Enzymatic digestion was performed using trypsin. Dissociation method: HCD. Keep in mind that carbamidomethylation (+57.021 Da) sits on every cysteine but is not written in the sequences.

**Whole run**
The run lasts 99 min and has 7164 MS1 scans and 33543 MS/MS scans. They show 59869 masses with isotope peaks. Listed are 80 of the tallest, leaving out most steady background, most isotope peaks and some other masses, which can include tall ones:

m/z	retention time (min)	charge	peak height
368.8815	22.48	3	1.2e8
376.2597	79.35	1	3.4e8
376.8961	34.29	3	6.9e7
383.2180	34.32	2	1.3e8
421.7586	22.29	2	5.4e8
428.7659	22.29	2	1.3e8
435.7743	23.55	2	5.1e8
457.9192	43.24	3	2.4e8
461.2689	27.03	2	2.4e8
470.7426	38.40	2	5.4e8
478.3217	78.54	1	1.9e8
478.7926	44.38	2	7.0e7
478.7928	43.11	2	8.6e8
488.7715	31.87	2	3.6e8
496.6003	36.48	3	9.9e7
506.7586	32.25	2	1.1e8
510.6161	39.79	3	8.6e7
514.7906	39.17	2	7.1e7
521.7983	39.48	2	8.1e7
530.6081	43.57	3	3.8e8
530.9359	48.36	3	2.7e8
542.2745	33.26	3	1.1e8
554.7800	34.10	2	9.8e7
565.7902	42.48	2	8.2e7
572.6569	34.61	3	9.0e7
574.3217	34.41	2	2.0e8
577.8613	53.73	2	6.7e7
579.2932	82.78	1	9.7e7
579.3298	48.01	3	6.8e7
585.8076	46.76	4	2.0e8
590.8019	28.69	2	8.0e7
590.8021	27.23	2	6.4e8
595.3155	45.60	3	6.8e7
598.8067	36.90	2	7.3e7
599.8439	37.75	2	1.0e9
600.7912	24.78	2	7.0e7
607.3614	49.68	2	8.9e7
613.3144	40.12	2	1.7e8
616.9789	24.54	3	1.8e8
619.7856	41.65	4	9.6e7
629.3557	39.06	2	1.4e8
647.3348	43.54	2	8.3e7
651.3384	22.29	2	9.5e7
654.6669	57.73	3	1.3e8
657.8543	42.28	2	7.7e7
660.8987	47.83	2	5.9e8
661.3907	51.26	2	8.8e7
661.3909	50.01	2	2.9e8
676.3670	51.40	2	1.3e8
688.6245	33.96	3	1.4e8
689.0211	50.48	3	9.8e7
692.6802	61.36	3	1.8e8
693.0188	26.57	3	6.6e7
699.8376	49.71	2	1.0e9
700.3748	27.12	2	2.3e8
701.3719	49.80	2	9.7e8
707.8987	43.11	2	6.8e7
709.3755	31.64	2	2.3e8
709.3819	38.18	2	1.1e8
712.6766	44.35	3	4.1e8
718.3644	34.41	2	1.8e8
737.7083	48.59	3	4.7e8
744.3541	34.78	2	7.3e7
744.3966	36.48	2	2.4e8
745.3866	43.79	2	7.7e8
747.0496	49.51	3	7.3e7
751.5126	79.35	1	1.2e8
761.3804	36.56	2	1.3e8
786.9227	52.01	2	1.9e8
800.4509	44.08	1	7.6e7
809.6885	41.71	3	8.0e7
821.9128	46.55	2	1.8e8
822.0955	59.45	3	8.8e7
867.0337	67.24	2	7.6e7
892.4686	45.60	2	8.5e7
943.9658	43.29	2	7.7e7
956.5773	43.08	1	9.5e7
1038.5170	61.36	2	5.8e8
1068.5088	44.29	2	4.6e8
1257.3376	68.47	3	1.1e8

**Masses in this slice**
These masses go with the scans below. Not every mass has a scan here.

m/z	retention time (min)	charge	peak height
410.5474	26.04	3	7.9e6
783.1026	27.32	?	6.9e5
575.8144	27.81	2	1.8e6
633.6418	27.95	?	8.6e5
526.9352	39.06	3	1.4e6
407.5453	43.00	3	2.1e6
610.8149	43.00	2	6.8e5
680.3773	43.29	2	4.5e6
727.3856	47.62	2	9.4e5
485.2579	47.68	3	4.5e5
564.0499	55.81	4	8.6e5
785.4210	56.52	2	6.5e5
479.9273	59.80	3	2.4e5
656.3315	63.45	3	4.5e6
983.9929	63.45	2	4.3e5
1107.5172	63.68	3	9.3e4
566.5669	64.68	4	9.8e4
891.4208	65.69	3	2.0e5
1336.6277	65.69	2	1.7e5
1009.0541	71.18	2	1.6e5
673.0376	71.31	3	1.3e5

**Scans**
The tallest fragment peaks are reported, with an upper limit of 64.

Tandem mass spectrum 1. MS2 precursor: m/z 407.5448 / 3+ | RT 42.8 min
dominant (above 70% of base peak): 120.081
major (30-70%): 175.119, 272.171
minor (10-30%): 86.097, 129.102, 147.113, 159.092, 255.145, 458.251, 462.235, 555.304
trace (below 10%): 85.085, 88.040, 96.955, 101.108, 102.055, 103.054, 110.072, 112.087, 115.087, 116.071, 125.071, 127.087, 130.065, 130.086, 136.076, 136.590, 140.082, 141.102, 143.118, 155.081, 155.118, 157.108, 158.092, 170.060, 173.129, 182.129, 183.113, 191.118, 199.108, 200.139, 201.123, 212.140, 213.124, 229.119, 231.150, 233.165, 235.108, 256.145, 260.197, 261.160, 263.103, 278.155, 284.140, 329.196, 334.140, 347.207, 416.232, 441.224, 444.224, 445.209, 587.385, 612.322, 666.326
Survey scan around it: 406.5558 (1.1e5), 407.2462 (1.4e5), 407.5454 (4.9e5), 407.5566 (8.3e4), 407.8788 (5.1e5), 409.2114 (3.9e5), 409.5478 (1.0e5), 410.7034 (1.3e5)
Fragment matches: 175.119 y1; 272.171 y2; 136.590 y2 2+; 458.251 y3; 555.304 y4; 278.155 y4 2+; 612.322 y5; 200.139 b2; 347.207 b3; 462.235 b4; 666.326 b6; 157.108 y1-H2O; 158.092 y1-NH3; 255.145 y2-NH3; 441.224 y3-NH3; 182.129 b2-H2O; 183.113 b2-NH3; 329.196 b3-H2O; 444.224 b4-H2O; 445.209 b4-NH3; 101.108 a1; 127.087 int GP-CO; 155.081 int GP; 235.108 int FD-CO; 256.145 int PW-CO; 263.103 int FD; 284.140 int PW; 334.140 int AFD; 88.040 D immonium; 112.087 R-NH3 immonium; 120.081 F immonium; 159.092 W immonium
Sequence: KAFDFGPWPR
Assignment confidence: 99%

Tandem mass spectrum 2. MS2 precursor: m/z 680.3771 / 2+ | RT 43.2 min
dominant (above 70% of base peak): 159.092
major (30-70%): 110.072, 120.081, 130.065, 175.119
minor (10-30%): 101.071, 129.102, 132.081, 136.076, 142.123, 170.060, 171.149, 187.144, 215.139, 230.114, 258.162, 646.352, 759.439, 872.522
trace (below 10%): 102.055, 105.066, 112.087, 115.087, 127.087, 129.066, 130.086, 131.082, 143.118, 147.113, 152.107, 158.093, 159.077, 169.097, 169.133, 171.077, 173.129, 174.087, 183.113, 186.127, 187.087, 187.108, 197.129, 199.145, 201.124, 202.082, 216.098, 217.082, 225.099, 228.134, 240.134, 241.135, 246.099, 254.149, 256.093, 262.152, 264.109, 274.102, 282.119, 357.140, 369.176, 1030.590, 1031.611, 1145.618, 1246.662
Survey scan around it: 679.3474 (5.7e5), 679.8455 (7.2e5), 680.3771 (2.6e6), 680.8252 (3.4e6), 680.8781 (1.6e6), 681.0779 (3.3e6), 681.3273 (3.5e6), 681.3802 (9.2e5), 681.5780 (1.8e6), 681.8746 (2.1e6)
Fragment matches: 175.119 y1; 646.352 y5; 759.439 y6; 872.522 y7; 1030.590 y9; 1145.618 y10; 1246.662 y11; 215.139 b2; 158.093 y1-NH3; 197.129 b2-H2O; 369.176 b4-H2O; 187.144 a2; 256.093 int TDG-H2O; 274.102 int TDG; 101.071 Q immonium; 102.055 E immonium; 112.087 R-NH3 immonium
Sequence: ITDGTLLTQIER
Assignment confidence: 99%

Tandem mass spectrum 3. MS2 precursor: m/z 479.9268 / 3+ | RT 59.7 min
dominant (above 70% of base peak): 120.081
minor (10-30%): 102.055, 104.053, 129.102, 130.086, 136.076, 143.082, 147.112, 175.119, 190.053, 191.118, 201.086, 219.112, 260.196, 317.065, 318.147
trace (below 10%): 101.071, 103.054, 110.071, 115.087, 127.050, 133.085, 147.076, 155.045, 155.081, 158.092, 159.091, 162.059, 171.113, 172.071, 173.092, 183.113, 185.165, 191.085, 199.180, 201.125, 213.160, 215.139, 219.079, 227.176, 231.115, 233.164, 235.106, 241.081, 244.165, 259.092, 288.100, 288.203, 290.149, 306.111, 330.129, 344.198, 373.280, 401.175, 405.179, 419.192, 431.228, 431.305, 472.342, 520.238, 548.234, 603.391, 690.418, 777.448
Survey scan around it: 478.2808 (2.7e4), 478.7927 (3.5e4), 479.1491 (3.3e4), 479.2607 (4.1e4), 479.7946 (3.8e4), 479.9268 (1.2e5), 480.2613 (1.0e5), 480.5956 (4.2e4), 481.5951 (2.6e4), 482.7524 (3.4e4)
Fragment matches: 147.112 y1; 260.196 y2; 373.280 y3; 472.342 y4; 603.391 y5; 690.418 y6; 777.448 y7; 219.112 b2; 290.149 b3; 419.192 b4; 548.234 b5; 129.102 y1-H2O; 130.086 y1-NH3; 191.118 a2; 520.238 a5; 115.087 int AA-CO; 143.082 int AA; 173.092 int AE-CO; 183.113 int IS-H2O; 185.165 int VL-CO; 191.085 int SM-CO; 199.180 int LI-CO; 201.086 int AE; 201.125 int IS; 213.160 int VL; 219.079 int SM; 227.176 int LI; 231.115 int MV; 241.081 int EE-H2O; 259.092 int EE; 288.100 int SSM-H2O; 306.111 int SSM; 318.147 int SMV; 330.129 int AEE; 344.198 int MVL; 405.179 int SSMV; 431.228 int SMVL; 102.055 E immonium; 104.053 M immonium; 120.081 F immonium
Sequence: FAAEEISSMVLIK
Assignment confidence: 99%

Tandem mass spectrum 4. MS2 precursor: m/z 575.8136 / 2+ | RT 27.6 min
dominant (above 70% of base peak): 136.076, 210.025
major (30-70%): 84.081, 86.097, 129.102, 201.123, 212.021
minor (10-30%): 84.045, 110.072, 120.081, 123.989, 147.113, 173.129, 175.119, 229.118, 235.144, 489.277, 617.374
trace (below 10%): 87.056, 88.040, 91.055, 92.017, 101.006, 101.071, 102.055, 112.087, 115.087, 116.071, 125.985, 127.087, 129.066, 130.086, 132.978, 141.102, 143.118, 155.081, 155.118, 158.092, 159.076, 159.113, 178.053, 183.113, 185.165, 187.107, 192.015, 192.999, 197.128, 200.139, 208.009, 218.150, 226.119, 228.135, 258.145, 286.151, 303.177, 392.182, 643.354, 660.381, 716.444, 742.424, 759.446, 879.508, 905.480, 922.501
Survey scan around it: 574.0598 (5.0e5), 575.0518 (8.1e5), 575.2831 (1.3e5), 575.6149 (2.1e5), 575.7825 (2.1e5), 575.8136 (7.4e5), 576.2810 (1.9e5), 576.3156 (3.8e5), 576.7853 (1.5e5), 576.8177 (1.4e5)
Fragment matches: 175.119 y1; 303.177 y2; 489.277 y4; 660.381 y5; 759.446 y6; 922.501 y7; 229.118 b2; 392.182 b3; 158.092 y1-NH3; 286.151 y2-NH3; 643.354 y5-NH3; 742.424 y6-NH3; 905.480 y7-NH3; 88.040 a1; 201.123 a2; 84.045 Q-NH3 immonium; 86.097 L/I immonium; 101.071 Q immonium; 112.087 R-NH3 immonium; 136.076 Y immonium
Sequence: DLYVK(carb)SVQR
Assignment confidence: 75%

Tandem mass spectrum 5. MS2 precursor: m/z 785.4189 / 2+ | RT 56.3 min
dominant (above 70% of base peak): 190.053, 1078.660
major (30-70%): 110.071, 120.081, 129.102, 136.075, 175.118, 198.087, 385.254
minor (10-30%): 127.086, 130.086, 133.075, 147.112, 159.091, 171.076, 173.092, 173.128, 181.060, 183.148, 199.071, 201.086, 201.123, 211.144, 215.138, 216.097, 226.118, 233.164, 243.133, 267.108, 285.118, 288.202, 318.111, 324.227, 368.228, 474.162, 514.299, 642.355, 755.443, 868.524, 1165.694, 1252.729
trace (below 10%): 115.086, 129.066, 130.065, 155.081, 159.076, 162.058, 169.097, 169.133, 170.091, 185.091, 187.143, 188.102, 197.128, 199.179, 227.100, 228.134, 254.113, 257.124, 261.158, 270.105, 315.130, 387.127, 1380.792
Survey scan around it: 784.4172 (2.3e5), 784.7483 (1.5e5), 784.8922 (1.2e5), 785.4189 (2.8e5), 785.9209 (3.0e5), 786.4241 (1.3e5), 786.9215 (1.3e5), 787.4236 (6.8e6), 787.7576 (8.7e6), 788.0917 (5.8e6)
Fragment matches: 175.118 y1; 288.202 y2; 385.254 y3; 514.299 y4; 642.355 y5; 755.443 y6; 868.524 y7; 1078.660 y9; 1165.694 y10; 1252.729 y11; 1380.792 y12; 190.053 b1; 318.111 b2; 368.228 y3-NH3; 254.113 b2-CH4SO; 387.127 b3-H2O; 474.162 b4-H2O; 162.058 a1; 324.227 int PLL
Sequence: (ac)-M(ox)QSSPLLLQEPIR
Assignment confidence: 99%

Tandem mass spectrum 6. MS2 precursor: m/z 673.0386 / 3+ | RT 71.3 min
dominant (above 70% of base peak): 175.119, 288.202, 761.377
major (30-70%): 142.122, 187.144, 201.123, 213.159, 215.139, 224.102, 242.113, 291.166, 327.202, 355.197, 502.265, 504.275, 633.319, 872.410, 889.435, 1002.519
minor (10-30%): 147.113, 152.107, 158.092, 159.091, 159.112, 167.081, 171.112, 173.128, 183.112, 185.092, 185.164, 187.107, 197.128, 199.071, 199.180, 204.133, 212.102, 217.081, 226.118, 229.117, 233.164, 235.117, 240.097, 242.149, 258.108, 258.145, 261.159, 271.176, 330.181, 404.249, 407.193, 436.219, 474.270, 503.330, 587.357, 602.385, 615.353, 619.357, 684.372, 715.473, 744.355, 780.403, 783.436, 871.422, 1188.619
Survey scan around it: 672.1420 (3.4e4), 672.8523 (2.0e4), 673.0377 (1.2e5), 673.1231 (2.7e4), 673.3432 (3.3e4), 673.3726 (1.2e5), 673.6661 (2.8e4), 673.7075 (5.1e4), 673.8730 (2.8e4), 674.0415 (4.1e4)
Fragment matches: 175.119 y1; 288.202 y2; 504.275 y4; 633.319 y5; 761.377 y6; 889.435 y7; 1002.519 y8; 1188.619 y10; 215.139 b2; 158.092 y1-NH3; 271.176 y2-NH3; 744.355 y6-NH3; 871.422 y7-H2O; 872.410 y7-NH3; 436.219 y7-H2O 2+; 197.128 b2-H2O; 187.144 a2; 159.112 int SV-CO; 167.081 int PS-H2O; 171.112 int GL; 173.128 int LS-CO; 183.112 int LS-H2O; 185.092 int PS; 185.164 int VL-CO; 187.107 int SV; 199.071 int ES-H2O; 201.123 int LS; 213.159 int VL; 217.081 int ES; 224.102 int PSG-H2O; 233.164 int LF-CO; 240.097 int QE-H2O; 242.113 int PSG; 242.149 int LQ; 258.108 int QE; 258.145 int SGL; 261.159 int LF; 355.197 int PSGL; 502.265 int PSGLF; 615.353 int PSGLFL
Sequence: LTPSGLFLSVLQQESEIR
Assignment confidence: 99%

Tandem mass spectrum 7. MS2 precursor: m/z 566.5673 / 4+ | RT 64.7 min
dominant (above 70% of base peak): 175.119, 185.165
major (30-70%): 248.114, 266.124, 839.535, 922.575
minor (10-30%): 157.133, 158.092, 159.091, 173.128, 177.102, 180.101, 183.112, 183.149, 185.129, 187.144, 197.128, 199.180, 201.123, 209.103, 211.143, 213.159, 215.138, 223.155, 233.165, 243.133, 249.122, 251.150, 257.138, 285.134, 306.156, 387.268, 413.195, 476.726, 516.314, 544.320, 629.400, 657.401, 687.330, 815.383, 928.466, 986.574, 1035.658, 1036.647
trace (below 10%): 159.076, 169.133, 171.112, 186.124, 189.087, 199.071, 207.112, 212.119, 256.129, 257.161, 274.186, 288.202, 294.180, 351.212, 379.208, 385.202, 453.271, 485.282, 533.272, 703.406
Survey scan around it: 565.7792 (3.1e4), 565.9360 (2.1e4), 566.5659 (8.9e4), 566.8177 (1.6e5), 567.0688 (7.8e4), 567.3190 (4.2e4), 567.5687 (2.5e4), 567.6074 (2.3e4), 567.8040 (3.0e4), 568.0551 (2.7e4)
Fragment matches: 175.119 y1; 274.186 y2; 387.268 y3; 516.314 y4; 629.400 y5; 839.535 y7; 986.574 y8; 213.159 b2; 158.092 y1-NH3; 257.161 y2-NH3; 922.575 y8-CH4SO; 485.282 y8-NH3 2+; 1035.658 y9-CH4SO; 185.165 a2; 256.129 int SPA; 266.124 int GAH; 306.156 int PAH; 413.195 int GAHF; 453.271 int PLLE
Sequence: IVGAHFFSPAHLM(ox)PLLEIVR
Assignment confidence: 80%
Also possible: VIGAHFFSPAHIM(ox)PLLEIVR, 10%

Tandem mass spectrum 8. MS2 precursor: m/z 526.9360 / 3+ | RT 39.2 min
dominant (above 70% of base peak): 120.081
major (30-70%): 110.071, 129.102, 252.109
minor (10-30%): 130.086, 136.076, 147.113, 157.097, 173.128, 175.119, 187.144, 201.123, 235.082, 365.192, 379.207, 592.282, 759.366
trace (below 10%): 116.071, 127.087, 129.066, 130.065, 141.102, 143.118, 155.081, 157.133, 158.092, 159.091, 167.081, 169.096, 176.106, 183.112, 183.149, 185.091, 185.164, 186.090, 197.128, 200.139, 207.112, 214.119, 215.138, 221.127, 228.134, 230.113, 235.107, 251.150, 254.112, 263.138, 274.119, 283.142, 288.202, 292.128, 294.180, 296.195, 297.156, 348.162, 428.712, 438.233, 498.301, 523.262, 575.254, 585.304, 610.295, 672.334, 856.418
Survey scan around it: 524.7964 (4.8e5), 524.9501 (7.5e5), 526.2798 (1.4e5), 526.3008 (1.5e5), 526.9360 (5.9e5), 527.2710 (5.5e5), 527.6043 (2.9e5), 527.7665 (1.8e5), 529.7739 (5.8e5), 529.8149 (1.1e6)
Fragment matches: 147.113 y1; 294.180 y2; 438.233 y4; 585.304 y5; 672.334 y6; 759.366 y7; 856.418 y8; 428.712 y8 2+; 252.109 b2; 365.192 b3; 523.262 b5; 610.295 b6; 129.102 y1-H2O; 130.086 y1-NH3; 235.082 b2-NH3; 348.162 b3-NH3; 592.282 b6-H2O; 157.097 int PS-CO; 167.081 int PS-H2O; 173.128 int SI-CO; 183.112 int SI-H2O; 185.091 int PS; 187.144 int LT-CO; 197.128 int LT-H2O; 201.123 int SI; 207.112 int SF-CO; 215.138 int LT; 235.107 int SF; 251.150 int HL; 274.119 int SFG-H2O; 292.128 int SFG; 110.071 H immonium; 120.081 F immonium
Sequence: NHLTGSIPSSFGSFK
Assignment confidence: 99%

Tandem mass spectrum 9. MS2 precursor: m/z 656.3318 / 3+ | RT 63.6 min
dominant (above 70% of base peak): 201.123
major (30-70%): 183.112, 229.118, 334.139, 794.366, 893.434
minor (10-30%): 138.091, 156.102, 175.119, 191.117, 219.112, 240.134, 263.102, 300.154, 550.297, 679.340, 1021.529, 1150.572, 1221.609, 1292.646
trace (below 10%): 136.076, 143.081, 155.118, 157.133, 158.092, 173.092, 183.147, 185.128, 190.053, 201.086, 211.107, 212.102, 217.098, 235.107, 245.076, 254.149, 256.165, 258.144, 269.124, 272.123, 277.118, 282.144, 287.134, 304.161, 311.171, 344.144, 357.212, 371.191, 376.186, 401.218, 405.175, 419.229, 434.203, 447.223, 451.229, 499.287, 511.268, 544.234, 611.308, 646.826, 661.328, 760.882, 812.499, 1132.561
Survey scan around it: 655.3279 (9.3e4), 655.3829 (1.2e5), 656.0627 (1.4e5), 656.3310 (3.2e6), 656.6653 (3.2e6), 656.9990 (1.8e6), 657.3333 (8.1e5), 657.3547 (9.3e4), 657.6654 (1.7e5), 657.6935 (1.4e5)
Fragment matches: 175.119 y1; 304.161 y2; 451.229 y3; 550.297 y4; 679.340 y5; 794.366 y6; 893.434 y7; 1021.529 y8; 511.268 y8 2+; 1150.572 y9; 1221.609 y10; 611.308 y10 2+; 1292.646 y11; 646.826 y11 2+; 760.882 y13 2+; 229.118 b2; 300.154 b3; 447.223 b4; 158.092 y1-NH3; 287.134 y2-NH3; 434.203 y3-NH3; 661.328 y5-H2O; 1132.561 y9-H2O; 211.107 b2-H2O; 282.144 b3-H2O; 544.234 b5-H2O; 201.123 a2; 419.229 a4; 143.081 int AA; 157.133 int IA-CO; 173.092 int AE-CO; 185.128 int IA; 191.117 int AF-CO; 201.086 int AE; 219.112 int AF; 235.107 int FD-CO; 240.134 int EK-H2O; 245.076 int DE; 256.165 int IAA; 258.144 int EK; 263.102 int FD; 272.123 int AAE; 277.118 int FE; 334.139 int AFD; 344.144 int VDE; 357.212 int EKV; 371.191 int DIAA; 376.186 int FDI
Sequence: EVAFDIAAEKVDEVFER
Assignment confidence: 99%

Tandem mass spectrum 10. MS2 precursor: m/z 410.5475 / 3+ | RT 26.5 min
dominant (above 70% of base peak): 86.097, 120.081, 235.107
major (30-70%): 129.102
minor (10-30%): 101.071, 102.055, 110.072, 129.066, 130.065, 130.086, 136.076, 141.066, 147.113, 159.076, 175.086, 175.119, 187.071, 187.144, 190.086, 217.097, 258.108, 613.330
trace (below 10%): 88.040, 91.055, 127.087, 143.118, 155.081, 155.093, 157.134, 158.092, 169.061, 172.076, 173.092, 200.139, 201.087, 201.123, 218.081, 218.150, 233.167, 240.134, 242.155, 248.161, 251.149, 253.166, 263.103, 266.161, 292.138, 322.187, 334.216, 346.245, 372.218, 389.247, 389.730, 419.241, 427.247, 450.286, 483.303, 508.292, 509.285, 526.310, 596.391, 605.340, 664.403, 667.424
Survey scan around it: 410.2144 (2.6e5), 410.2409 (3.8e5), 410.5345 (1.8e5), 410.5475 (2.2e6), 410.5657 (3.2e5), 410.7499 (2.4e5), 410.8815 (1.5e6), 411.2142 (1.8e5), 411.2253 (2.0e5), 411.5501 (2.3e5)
Fragment matches: no ion series assigned
Sequence: no confident match

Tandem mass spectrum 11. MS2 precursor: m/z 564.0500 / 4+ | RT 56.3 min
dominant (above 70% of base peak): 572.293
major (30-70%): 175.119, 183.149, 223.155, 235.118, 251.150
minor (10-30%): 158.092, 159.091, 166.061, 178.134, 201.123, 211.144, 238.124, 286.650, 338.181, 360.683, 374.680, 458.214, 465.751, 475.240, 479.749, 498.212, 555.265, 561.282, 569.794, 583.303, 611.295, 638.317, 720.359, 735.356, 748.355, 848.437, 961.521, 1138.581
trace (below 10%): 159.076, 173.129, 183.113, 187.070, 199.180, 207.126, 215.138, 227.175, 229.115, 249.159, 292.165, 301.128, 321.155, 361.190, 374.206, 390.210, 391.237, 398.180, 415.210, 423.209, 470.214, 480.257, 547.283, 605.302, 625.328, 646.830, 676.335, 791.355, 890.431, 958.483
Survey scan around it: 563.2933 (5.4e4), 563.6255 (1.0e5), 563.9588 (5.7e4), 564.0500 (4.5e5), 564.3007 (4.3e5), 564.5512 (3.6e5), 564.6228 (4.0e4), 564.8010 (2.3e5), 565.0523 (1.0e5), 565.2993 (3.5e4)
Fragment matches: no ion series assigned
Sequence: unidentified

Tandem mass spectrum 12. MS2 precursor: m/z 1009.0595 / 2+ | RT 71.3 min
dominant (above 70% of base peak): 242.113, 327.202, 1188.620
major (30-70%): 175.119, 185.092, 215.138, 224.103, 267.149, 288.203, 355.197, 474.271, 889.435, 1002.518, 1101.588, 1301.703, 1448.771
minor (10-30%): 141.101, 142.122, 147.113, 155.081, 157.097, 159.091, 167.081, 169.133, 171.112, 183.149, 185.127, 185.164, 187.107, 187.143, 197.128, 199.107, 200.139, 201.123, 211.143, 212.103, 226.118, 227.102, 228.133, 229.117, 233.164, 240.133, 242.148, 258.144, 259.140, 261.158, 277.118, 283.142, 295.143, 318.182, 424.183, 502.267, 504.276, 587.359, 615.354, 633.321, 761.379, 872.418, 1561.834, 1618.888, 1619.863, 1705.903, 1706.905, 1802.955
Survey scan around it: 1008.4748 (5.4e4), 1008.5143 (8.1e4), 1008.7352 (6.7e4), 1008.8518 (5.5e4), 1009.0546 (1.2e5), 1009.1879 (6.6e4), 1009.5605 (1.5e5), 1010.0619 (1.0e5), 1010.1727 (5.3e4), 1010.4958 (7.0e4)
Same neutral mass as scan 6, at another charge and at about the same time. The peaks in common include that scan's y1, y2, y4, y5, y6, y7, y8 and y10.
Fragment matches: 175.119 y1; 288.203 y2; 504.276 y4; 633.321 y5; 761.379 y6; 889.435 y7; 1002.518 y8; 1101.588 y9; 1188.620 y10; 1301.703 y11; 1448.771 y12; 1618.888 y14; 1705.903 y15; 1802.955 y16; 215.138 b2; 197.128 b2-H2O; 187.143 a2; 157.097 int PS-CO; 167.081 int PS-H2O; 171.112 int GL; 185.092 int PS; 187.107 int SV; 199.107 int TP; 201.123 int LS; 224.103 int PSG-H2O; 233.164 int LF-CO; 240.133 int SGL-H2O; 242.113 int PSG; 242.148 int LQ; 258.144 int SGL; 261.158 int LF; 318.182 int GLF; 355.197 int PSGL; 502.267 int PSGLF; 1706.905 y15 13C
Sequence: LTPSGLFLSVLQQESEIR
Assignment confidence: 90%

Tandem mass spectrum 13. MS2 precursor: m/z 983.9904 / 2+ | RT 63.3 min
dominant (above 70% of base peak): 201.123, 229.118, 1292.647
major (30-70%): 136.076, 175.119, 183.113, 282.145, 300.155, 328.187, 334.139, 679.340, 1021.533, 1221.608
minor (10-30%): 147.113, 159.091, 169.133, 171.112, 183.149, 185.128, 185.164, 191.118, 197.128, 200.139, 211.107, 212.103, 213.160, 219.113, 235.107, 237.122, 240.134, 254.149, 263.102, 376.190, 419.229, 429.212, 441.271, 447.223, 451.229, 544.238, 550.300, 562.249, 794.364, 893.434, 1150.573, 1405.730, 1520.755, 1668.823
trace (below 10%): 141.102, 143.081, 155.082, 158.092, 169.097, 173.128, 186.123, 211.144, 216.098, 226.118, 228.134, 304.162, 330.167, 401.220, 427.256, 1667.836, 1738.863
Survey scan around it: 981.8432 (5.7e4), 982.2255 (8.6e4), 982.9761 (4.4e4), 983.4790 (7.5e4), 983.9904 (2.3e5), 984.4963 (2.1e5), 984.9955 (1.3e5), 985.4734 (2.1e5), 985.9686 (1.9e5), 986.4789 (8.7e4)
Same neutral mass as scan 9, in a different charge state and at about the same time. Recurring here: scan 9's y4, y5, y6, y7, y8, y9, y10 and y11.
Fragment matches: 175.119 y1; 304.162 y2; 451.229 y3; 550.300 y4; 679.340 y5; 794.364 y6; 893.434 y7; 1021.533 y8; 1150.573 y9; 1221.608 y10; 1292.647 y11; 1405.730 y12; 1520.755 y13; 1667.836 y14; 1738.863 y15; 229.118 b2; 300.155 b3; 447.223 b4; 562.249 b5; 158.092 y1-NH3; 211.107 b2-H2O; 282.145 b3-H2O; 429.212 b4-H2O; 544.238 b5-H2O; 201.123 a2; 419.229 a4; 143.081 int AA; 171.112 int VA; 185.128 int IA; 191.118 int AF-CO; 219.113 int AF; 235.107 int FD-CO; 263.102 int FD; 334.139 int AFD
Sequence: EVAFDIAAEKVDEVFER
Assignment confidence: 99%

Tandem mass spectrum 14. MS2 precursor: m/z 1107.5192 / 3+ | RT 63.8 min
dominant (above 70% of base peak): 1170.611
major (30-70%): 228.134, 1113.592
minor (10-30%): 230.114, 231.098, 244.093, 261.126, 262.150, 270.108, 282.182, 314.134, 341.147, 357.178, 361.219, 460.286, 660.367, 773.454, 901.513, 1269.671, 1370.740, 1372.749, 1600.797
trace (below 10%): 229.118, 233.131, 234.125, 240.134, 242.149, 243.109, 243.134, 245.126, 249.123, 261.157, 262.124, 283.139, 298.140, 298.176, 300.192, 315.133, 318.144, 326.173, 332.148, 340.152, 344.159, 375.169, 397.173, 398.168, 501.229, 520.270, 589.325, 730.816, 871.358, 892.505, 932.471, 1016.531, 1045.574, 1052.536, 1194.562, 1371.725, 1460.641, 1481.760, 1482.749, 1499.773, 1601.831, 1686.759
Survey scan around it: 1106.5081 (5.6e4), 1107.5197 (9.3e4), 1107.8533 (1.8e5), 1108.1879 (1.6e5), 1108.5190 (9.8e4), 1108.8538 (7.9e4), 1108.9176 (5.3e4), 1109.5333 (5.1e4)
Fragment matches: 262.150 y2; 361.219 y3; 460.286 y4; 589.325 y5; 660.367 y6; 773.454 y7; 901.513 y8; 1016.531 y9; 1113.592 y10; 1170.611 y11; 1269.671 y12; 1370.740 y13; 1499.773 y14; 1600.797 y15; 228.134 b2; 357.178 b3; 501.229 b5; 1460.641 b14; 245.126 y2-NH3; 1481.760 y14-H2O; 1482.749 y14-NH3; 340.152 b3-NH3; 397.173 b4-NH3; 871.358 b9-NH3; 229.118 int EV; 231.098 int TE; 233.131 int LM(ox)-CO; 242.149 int QI; 243.134 int LE; 244.093 int EN; 261.126 int LM(ox); 270.108 int GPD; 341.147 int PDQ; 375.169 int NLM(ox); 398.168 int GPDQ
Sequence: NLEGSTDGNTDENLM(ox)LTETVGPDQIAEVVSR
Assignment confidence: 99%

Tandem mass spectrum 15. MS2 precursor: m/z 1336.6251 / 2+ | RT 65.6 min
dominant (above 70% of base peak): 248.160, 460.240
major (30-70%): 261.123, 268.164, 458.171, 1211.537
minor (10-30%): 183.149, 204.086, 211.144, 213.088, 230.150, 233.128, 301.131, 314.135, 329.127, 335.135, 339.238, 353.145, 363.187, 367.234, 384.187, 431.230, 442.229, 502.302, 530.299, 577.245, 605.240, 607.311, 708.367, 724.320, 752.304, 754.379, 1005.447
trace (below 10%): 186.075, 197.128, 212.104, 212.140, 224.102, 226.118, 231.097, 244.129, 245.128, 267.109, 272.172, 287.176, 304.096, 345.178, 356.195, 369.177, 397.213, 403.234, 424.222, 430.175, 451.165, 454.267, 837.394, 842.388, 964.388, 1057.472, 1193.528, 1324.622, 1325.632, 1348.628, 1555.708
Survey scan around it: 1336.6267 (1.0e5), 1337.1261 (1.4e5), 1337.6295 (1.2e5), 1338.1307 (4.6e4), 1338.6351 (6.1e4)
Fragment matches: 248.160 y2; 363.187 y3; 460.240 y4; 607.311 y5; 754.379 y6; 1057.472 y8; 1211.537 y10; 1324.622 y11; 261.123 b2; 431.230 b4; 530.299 b5; 1005.447 b10; 1348.628 b13; 230.150 y2-H2O; 345.178 y3-H2O; 442.229 y4-H2O; 1193.528 y10-H2O; 356.195 b3-H2O; 233.128 a2; 403.234 a4; 502.302 a5; 183.149 int PI-CO; 211.144 int PI; 213.088 int PD; 226.118 int GVS-H2O; 231.097 int TE; 244.129 int GVS; 245.128 int FP; 268.164 int PIG; 304.096 int CE(me); 314.135 int PDT; 367.234 int PIGV; 451.165 int CE(me)F; 454.267 int PIGVS; 458.171 int PGCE(me); 605.240 int PGCE(me)F; 752.304 int PGCE(me)FF; 1325.632 y11 13C
Sequence: YPIGVSSEGDITELPGCE(me)FFPDTK
Assignment confidence: 90%

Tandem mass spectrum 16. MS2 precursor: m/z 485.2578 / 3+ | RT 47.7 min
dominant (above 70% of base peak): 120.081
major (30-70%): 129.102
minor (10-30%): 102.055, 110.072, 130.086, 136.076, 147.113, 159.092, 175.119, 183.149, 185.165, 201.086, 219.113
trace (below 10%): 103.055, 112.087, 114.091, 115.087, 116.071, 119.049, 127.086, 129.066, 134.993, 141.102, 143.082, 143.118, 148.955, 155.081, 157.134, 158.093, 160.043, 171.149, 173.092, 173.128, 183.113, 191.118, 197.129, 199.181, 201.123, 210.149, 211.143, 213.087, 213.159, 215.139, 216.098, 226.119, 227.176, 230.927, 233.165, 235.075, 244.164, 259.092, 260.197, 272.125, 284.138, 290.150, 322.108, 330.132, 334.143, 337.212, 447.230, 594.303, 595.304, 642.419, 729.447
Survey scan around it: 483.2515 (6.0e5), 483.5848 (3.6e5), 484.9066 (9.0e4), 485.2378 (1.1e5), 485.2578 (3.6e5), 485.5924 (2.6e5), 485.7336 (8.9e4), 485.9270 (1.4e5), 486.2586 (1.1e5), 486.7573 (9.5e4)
Relative to scan 3, this peptide measures about 15.99 Da heavier. Recurring here: that scan's b2, b3, y1 and y2.
Fragment matches: 147.113 y1; 260.197 y2; 219.113 b2; 290.150 b3; 129.102 y1-H2O; 130.086 y1-NH3; 642.419 y6-CH4SO; 729.447 y7-CH4SO; 191.118 a2; 272.125 int AAE; 322.108 int SSM(ox); 330.132 int AEE; 334.143 int SM(ox)V; 447.230 int SM(ox)VL; 102.055 E immonium; 120.081 F immonium
Sequence: FAAEEISSM(ox)VLIK
Assignment confidence: 90%

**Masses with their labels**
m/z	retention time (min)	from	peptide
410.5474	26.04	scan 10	unknown
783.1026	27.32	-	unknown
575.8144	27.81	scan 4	DLYVK(carb)SVQR (uncertain)
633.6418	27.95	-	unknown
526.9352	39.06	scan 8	NHLTGSIPSSFGSFK
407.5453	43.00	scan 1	KAFDFGPWPR
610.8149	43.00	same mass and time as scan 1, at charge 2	KAFDFGPWPR
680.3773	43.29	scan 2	ITDGTLLTQIER
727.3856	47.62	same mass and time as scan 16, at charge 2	FAAEEISSM(ox)VLIK
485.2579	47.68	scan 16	FAAEEISSM(ox)VLIK
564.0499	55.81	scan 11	unknown
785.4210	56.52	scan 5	(ac)-M(ox)QSSPLLLQEPIR
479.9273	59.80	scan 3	FAAEEISSMVLIK
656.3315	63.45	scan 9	EVAFDIAAEKVDEVFER
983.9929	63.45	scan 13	EVAFDIAAEKVDEVFER
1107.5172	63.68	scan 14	NLEGSTDGNTDENLM(ox)LTETVGPDQIAEVVSR
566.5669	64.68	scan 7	IVGAHFFSPAHLM(ox)PLLEIVR (uncertain)
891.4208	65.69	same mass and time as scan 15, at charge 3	YPIGVSSEGDITELPGCE(me)FFPDTK
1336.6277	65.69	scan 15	YPIGVSSEGDITELPGCE(me)FFPDTK
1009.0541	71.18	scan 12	LTPSGLFLSVLQQESEIR
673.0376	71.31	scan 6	LTPSGLFLSVLQQESEIR